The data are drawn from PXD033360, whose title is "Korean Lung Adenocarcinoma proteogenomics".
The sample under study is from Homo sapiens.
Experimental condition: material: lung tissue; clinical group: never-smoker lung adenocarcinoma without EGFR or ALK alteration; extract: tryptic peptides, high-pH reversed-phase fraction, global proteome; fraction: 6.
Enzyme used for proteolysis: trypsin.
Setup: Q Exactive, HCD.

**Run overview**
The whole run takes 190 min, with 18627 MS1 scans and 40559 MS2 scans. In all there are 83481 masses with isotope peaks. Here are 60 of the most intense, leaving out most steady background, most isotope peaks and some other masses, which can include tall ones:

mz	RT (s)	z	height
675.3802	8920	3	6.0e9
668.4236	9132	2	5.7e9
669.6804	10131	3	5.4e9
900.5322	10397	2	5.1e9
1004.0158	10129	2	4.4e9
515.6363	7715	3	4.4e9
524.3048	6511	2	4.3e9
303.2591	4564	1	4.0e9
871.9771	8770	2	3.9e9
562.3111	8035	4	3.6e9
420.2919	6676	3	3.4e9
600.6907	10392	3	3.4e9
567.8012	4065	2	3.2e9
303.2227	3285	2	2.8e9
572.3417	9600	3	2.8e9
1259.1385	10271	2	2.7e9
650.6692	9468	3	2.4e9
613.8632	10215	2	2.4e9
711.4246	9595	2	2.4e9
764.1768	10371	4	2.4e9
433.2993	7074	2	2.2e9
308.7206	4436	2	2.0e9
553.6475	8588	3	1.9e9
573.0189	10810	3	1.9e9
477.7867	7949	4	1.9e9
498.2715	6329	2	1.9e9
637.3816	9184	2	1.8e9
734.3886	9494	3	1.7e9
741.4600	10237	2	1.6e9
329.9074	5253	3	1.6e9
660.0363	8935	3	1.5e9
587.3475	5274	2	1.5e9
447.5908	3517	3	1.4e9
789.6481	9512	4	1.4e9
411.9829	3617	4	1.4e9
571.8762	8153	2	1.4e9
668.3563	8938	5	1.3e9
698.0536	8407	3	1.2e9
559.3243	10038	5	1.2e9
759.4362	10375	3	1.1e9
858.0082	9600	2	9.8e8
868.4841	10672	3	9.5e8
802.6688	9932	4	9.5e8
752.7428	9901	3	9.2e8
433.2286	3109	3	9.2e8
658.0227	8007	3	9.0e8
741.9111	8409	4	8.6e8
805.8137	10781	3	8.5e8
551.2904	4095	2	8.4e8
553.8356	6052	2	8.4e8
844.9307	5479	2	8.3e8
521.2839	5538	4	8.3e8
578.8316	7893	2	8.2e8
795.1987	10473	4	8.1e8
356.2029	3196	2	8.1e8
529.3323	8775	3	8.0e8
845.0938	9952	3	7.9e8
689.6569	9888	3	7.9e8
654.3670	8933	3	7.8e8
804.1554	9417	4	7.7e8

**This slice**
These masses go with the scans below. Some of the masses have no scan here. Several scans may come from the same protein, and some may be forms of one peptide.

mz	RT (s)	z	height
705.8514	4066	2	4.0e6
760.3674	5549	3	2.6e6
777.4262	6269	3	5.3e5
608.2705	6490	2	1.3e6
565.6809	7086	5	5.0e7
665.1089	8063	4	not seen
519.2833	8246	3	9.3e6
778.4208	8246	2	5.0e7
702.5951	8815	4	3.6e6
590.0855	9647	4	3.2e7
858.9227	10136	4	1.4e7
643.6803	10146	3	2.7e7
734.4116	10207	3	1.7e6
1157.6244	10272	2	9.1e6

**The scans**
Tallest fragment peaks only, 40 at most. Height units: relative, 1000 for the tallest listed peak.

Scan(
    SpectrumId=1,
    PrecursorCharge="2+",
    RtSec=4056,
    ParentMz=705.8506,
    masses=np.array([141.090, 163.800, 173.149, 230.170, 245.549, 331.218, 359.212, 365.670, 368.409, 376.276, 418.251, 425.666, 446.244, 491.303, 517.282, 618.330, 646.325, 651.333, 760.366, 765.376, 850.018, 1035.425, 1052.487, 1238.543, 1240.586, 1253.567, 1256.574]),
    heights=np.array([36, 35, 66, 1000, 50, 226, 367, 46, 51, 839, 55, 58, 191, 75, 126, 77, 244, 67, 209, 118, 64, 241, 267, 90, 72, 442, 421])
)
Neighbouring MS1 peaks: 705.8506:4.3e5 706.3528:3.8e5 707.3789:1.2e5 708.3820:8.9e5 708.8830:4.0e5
Rank 1: (+229.16)-ESAENC(+57.02)DK(+229.16) 0.99
Annotated peaks:
376.276 → y1
491.303 → y2
651.333 → y3
765.376 → y4
1052.487 → y7
359.212 → b1
446.244 → b2
517.282 → b3
646.325 → b4
760.366 → b5
1035.425 → b7
331.218 → a1
418.251 → a2
618.330 → a4
230.170 → whole tag

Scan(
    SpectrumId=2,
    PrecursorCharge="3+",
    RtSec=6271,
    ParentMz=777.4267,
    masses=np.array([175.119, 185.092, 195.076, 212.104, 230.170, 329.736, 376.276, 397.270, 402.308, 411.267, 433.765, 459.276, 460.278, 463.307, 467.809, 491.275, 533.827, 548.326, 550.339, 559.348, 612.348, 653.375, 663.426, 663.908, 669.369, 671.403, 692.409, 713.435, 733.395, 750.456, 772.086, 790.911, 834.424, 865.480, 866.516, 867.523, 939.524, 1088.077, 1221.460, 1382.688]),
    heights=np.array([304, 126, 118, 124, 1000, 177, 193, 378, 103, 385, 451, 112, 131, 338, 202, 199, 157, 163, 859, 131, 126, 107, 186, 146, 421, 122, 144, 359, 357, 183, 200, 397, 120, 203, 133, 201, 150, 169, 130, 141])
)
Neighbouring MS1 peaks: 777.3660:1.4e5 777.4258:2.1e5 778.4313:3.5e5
Rank 1: (+229.16)-AK(+229.16)YIC(+57.02)ENQDSISSK(+229.16) 0.99
Annotated peaks:
376.276 → y1
463.307 → y2
550.339 → y3
663.426 → y4
750.456 → y5
865.480 → y6
329.736 → b2 2+
411.267 → b3 2+
467.809 → b4 2+
612.348 → b6 2+
669.369 → b7 2+
733.395 → b8 2+
790.911 → b9 2+
834.424 → b10 2+
230.170 → whole tag

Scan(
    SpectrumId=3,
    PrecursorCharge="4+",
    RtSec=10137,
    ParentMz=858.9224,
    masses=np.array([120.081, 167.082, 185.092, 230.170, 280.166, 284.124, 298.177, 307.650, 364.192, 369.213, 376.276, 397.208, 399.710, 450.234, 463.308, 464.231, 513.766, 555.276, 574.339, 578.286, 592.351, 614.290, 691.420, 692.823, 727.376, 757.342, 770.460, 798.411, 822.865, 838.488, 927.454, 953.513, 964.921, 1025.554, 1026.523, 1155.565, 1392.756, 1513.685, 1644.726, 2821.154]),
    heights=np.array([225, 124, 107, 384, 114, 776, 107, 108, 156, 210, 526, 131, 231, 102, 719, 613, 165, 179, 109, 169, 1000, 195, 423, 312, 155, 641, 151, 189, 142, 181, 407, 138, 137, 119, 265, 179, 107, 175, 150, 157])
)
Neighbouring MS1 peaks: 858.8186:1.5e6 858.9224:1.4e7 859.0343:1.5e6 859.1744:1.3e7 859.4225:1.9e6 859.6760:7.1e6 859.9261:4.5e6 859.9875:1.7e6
Rank 1: (+229.16)-SHC(+57.02)IAEVENDEMPADLPSLAADFVESK(+229.16) 0.99
Annotated peaks:
376.276 → y1
463.308 → y2
592.351 → y3
691.420 → y4
838.488 → y5
953.513 → y6
1392.756 → y11
614.290 → b3
307.650 → b3 2+
727.376 → b4
364.192 → b4 2+
798.411 → b5
399.710 → b5 2+
927.454 → b6
464.231 → b6 2+
1026.523 → b7
513.766 → b7 2+
1155.565 → b8
578.286 → b8 2+
692.823 → b10 2+
1513.685 → b11
757.342 → b11 2+
1644.726 → b12
822.865 → b12 2+
574.339 → y3-H2O
167.082 → internal PS-H2O
185.092 → internal PS
280.166 → internal LPS-H2O
284.124 → internal PAD
298.177 → internal LPS
369.213 → internal PSLA
397.208 → internal PADL
555.276 → internal PSLAAD
120.081 → imm(F)
230.170 → whole tag

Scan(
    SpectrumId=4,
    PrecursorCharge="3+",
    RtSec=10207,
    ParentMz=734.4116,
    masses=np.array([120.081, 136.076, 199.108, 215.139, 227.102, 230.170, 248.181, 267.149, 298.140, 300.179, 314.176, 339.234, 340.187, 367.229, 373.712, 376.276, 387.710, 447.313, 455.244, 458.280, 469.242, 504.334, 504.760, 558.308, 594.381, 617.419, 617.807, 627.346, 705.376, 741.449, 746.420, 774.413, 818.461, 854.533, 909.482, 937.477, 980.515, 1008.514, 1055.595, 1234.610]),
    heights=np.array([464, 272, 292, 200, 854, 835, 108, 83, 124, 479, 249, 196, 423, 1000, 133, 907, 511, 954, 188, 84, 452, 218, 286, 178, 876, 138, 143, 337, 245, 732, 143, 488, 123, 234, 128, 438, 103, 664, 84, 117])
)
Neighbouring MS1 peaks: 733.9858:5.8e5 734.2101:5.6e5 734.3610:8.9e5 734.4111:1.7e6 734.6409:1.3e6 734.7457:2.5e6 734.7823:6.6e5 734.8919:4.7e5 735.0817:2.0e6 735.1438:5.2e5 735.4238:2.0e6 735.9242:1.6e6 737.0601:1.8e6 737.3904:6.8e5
Rank 1: (+229.16)-HPYFYAPELLFFAK(+229.16) 0.99
Annotated peaks:
376.276 → y1
447.313 → y2
594.381 → y3
741.449 → y4
854.533 → y5
367.229 → b1
627.346 → b3
314.176 → b3 2+
774.413 → b4
387.710 → b4 2+
937.477 → b5
469.242 → b5 2+
1008.514 → b6
504.760 → b6 2+
1234.610 → b8
617.807 → b8 2+
909.482 → y13-NH3 2+
339.234 → a1
746.420 → a4
980.515 → a6
199.108 → internal PE-CO
227.102 → internal PE
298.140 → internal APE
340.187 → internal PEL
120.081 → imm(F)
136.076 → imm(Y)
230.170 → whole tag

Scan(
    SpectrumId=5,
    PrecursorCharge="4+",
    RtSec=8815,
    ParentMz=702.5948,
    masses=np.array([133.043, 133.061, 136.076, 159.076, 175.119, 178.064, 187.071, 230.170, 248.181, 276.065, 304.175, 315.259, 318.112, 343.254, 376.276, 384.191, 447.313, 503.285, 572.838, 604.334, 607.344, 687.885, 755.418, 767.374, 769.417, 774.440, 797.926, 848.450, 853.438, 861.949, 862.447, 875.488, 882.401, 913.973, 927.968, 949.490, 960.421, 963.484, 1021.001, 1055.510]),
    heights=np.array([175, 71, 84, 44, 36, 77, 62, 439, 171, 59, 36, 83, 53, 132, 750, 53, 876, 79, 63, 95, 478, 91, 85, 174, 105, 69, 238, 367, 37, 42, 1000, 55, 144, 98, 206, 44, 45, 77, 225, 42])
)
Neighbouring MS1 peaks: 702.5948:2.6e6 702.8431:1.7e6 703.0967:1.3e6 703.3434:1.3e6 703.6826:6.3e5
Rank 1: (+229.16)-LC(+57.02)TVATLRETYGEMADC(+57.02)C(+57.02)AK(+229.16) 0.99
Annotated peaks:
376.276 → y1
447.313 → y2
607.344 → y3
304.175 → y3 2+
767.374 → y4
384.191 → y4 2+
882.401 → y5
343.254 → b1
503.285 → b2
604.334 → b3
774.440 → b5
875.488 → b6
572.838 → b8 2+
687.885 → b10 2+
769.417 → b11 2+
797.926 → b12 2+
862.447 → b13 2+
927.968 → b14 2+
963.484 → b15 2+
1021.001 → b16 2+
853.438 → b13-H2O 2+
315.259 → a1
159.076 → internal GE-CO
187.071 → internal GE
276.065 → internal DC(+57.02)
318.112 → internal GEM
133.043 → imm(C(cam))
136.076 → imm(Y)
230.170 → whole tag

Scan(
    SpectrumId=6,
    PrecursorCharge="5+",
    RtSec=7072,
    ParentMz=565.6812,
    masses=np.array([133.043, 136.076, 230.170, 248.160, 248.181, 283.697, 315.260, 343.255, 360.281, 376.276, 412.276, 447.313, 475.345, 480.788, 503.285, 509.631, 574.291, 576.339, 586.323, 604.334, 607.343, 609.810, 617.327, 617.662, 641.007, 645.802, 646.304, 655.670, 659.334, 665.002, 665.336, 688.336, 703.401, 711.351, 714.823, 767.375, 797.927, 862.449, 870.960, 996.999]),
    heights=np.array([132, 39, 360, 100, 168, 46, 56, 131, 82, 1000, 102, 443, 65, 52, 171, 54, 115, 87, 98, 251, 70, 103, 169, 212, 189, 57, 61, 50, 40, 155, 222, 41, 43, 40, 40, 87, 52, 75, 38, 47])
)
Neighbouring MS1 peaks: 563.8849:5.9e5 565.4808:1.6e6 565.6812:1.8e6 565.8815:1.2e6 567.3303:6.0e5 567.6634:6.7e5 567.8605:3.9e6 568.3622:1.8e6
Rank 1: (+229.16)-LC(+57.02)TVATLRETYGEM(+15.99)ADC(+57.02)C(+57.02)AK(+229.16) selected as M+1 0.90
Annotated peaks:
376.276 → y1
447.313 → y2
607.343 → y3
767.375 → y4
343.255 → b1
503.285 → b2
604.334 → b3
703.401 → b4
797.927 → b12 2+
862.449 → b13 2+
586.323 → b3-H2O
315.260 → a1
576.339 → a3
133.043 → imm(C(cam))
136.076 → imm(Y)
230.170 → whole tag

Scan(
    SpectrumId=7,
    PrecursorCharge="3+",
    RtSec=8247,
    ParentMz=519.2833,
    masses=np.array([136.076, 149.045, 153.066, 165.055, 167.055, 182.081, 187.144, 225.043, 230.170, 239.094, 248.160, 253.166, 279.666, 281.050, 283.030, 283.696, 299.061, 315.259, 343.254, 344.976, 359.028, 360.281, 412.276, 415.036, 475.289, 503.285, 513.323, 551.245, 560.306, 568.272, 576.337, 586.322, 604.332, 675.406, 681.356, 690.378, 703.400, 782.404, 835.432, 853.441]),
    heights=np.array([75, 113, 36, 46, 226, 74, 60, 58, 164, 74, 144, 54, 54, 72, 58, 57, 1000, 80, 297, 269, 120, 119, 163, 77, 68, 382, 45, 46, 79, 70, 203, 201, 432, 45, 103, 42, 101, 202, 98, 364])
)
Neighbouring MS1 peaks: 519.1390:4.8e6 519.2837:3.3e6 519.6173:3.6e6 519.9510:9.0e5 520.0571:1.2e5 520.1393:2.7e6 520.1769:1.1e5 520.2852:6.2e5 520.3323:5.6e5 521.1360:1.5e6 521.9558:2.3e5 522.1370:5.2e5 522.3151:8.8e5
Compared with scan 5, the neutral mass is about 1251.52 Da lighter. Shared peaks include that scan's b1, b2 and b3.
Rank 1: (+229.16)-LC(+57.02)TVATLRETY 0.99
Annotated peaks:
182.081 → y1
568.272 → y4
681.356 → y5
782.404 → y6
853.441 → y7
343.254 → b1
503.285 → b2
604.332 → b3
703.400 → b4
551.245 → y4-NH3
835.432 → y7-H2O
586.322 → b3-H2O
315.259 → a1
475.289 → a2
576.337 → a3
675.406 → a4
136.076 → imm(Y)
230.170 → whole tag

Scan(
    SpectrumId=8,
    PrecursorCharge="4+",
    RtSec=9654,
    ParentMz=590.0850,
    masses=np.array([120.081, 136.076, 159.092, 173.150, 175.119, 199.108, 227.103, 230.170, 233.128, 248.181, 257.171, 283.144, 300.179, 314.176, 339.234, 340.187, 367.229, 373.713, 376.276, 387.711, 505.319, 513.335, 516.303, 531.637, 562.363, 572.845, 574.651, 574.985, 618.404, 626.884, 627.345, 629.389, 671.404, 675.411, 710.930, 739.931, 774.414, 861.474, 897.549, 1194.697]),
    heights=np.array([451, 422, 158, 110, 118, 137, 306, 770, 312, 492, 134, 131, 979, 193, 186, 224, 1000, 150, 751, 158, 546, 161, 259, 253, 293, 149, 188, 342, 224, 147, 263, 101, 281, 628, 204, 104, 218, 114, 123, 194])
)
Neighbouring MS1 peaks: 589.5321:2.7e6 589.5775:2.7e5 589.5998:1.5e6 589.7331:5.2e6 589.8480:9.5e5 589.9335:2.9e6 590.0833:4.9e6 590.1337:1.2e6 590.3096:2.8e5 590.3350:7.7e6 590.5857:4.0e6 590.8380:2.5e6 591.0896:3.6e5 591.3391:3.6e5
Relative to scan 4, this peptide measures about 156.10 Da heavier. Recurring here: that scan's b1, b3, b3 2+, b4 and b4 2+. Shifted by that mass: scan 4's y4 to 897.549 (y5 here).
Rank 1: (+229.16)-HPYFYAPELLFFAK(+229.16)R 0.99
Annotated peaks:
175.119 → y1
897.549 → y5
562.363 → y7 2+
626.884 → y8 2+
675.411 → y9 2+
710.930 → y10 2+
367.229 → b1
627.345 → b3
314.176 → b3 2+
774.414 → b4
387.711 → b4 2+
339.234 → a1
340.187 → internal PEL
120.081 → imm(F)
136.076 → imm(Y)
230.170 → whole tag

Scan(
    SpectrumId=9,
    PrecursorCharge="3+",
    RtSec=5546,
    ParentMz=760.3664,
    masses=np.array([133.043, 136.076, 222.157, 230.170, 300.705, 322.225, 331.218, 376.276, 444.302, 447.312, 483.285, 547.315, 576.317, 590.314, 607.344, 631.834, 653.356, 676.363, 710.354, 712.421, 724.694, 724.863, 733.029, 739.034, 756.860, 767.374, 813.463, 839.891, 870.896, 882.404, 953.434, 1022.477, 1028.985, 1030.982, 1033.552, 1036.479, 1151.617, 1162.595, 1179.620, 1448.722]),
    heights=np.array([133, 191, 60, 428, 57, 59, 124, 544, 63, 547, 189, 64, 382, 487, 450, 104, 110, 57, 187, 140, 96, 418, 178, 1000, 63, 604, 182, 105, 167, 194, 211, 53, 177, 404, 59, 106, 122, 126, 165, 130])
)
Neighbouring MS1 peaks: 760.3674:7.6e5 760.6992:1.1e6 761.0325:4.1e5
Against scan 5, this peptide measures about 528.27 Da lighter. Recurring here: that scan's y1, y2, y3, y4 and y5. Shifted by that mass, divided by the ion's charge: that scan's b16 2+ to 756.860 (b11 2+ here).
Rank 1: (+229.16)-TLRETYGEM(+15.99)ADC(+57.02)C(+57.02)AK(+229.16) 0.99
Annotated peaks:
376.276 → y1
447.312 → y2
607.344 → y3
767.374 → y4
882.404 → y5
953.434 → y6
331.218 → b1
444.302 → b2
300.705 → b3 2+
1179.620 → b8
590.314 → b8 2+
756.860 → b11 2+
1036.479 → y7-CH4SO
712.421 → b4-NH3
813.463 → b5-NH3
1033.552 → b7-NH3
1162.595 → b8-NH3
1448.722 → b11-CH4SO
739.034 → prec-CH4SO 3+
133.043 → imm(C(cam))
136.076 → imm(Y)
230.170 → whole tag

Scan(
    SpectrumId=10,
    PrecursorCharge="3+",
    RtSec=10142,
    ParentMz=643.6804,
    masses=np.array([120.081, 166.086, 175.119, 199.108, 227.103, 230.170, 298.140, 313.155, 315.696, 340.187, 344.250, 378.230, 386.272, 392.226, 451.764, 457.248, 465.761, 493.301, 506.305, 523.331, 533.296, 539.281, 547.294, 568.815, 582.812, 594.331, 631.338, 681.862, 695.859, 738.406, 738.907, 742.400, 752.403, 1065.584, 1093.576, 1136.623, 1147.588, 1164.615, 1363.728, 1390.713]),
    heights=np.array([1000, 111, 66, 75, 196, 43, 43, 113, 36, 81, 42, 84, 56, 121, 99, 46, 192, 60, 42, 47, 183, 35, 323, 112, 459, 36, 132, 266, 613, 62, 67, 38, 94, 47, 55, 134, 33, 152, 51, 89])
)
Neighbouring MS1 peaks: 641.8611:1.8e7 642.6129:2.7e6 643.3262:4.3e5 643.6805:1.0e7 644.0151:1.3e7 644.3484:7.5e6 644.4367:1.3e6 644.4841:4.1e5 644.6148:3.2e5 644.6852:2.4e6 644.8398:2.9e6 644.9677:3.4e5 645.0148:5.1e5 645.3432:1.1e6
Rank 1: (+229.16)-RHPYFYAPELLFF 0.99
Annotated peaks:
166.086 → y1
313.155 → y2
386.272 → b1
523.331 → b2
392.226 → b4 2+
465.761 → b5 2+
1093.576 → b6
547.294 → b6 2+
1164.615 → b7
582.812 → b7 2+
631.338 → b8 2+
1390.713 → b9
695.859 → b9 2+
752.403 → b10 2+
506.305 → b2-NH3
457.248 → b5-NH3 2+
1147.588 → b7-NH3
1065.584 → a6
1136.623 → a7
199.108 → internal PE-CO
227.103 → internal PE
298.140 → internal APE
340.187 → internal PEL
120.081 → imm(F)
230.170 → whole tag

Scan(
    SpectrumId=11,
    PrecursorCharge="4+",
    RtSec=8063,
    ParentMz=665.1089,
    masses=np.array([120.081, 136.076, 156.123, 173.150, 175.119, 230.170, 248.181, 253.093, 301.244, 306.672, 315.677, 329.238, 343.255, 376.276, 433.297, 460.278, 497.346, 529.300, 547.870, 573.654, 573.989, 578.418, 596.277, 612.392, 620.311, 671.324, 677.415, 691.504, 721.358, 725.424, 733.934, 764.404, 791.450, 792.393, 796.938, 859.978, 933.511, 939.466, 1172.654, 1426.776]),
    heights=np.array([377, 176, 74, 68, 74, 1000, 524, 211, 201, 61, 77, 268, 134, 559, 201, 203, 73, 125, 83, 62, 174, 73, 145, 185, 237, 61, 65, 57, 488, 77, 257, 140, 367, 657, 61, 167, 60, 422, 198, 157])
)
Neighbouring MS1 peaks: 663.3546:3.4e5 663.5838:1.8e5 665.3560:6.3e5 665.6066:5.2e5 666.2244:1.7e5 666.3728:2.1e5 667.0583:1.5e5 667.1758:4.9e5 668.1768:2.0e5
Rank 1: (+229.16)-VMC(+57.02)TAFHDNEETFLK(+229.16)K(+229.16) 0.99
Annotated peaks:
376.276 → y1
497.346 → y4 2+
547.870 → y5 2+
612.392 → y6 2+
733.934 → y8 2+
791.450 → y9 2+
859.978 → y10 2+
573.654 → y10 3+
933.511 → y11 2+
329.238 → b1
460.278 → b2
620.311 → b3
721.358 → b4
792.393 → b5
939.466 → b6
596.277 → b8 2+
725.424 → y8-NH3 2+
301.244 → a1
764.404 → a5
253.093 → internal HD
120.081 → imm(F)
230.170 → whole tag

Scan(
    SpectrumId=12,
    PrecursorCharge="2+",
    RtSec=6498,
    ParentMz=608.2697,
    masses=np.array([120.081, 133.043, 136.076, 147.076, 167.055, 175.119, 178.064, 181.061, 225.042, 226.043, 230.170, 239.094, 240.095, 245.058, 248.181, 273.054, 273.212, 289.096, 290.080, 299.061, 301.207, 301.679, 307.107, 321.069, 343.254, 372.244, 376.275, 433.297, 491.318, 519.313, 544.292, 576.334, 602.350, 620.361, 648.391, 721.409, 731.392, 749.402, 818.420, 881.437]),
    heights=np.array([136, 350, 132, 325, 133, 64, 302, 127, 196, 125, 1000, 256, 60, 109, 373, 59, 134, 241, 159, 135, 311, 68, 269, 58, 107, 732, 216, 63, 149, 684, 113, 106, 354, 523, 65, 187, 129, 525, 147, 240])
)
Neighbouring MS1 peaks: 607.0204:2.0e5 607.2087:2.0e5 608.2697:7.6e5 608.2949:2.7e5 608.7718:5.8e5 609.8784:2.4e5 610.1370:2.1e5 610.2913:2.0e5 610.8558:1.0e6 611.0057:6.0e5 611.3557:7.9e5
Rank 1: (+229.16)-AAFTEC(+57.02)C(+57.02)Q 0.99
Annotated peaks:
147.076 → y1
307.107 → y2
301.207 → b1
372.244 → b2
519.313 → b3
620.361 → b4
749.402 → b5
289.096 → y2-H2O
290.080 → y2-NH3
602.350 → b4-H2O
731.392 → b5-H2O
273.212 → a1
491.318 → a3
721.409 → a5
321.069 → internal C(+57.02)C(+57.02)
120.081 → imm(F)
133.043 → imm(C(cam))
230.170 → whole tag

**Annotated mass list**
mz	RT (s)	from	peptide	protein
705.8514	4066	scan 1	(+229.16)-ESAENC(+57.02)DK(+229.16)	ALB
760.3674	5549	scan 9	(+229.16)-TLRETYGEM(+15.99)ADC(+57.02)C(+57.02)AK(+229.16)	ALB
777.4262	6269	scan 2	(+229.16)-AK(+229.16)YIC(+57.02)ENQDSISSK(+229.16)	ALB
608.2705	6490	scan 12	(+229.16)-AAFTEC(+57.02)C(+57.02)Q	ALB
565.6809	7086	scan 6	(+229.16)-LC(+57.02)TVATLRETYGEM(+15.99)ADC(+57.02)C(+57.02)AK(+229.16) selected as M+1	ALB
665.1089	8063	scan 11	(+229.16)-VMC(+57.02)TAFHDNEETFLK(+229.16)K(+229.16)	ALB
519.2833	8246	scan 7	(+229.16)-LC(+57.02)TVATLRETY	ALB
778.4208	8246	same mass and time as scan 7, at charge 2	(+229.16)-LC(+57.02)TVATLRETY	ALB
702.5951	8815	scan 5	(+229.16)-LC(+57.02)TVATLRETYGEMADC(+57.02)C(+57.02)AK(+229.16)	ALB
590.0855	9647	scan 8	(+229.16)-HPYFYAPELLFFAK(+229.16)R	ALB
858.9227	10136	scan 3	(+229.16)-SHC(+57.02)IAEVENDEMPADLPSLAADFVESK(+229.16)	ALB
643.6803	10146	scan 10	(+229.16)-RHPYFYAPELLFF	ALB
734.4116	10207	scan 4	(+229.16)-HPYFYAPELLFFAK(+229.16)	ALB
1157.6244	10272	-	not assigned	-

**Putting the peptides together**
- Scans 1, 2, 3, 4, 5, 6, 7, 8, 9, 10, 11 and 12: 11 peptides of Albumin (ALB, P02768). These scans cover residues 81-88, 98-117, 146-161, 169-184, 187-194, 285-298 and 311-337 of its 609 residues.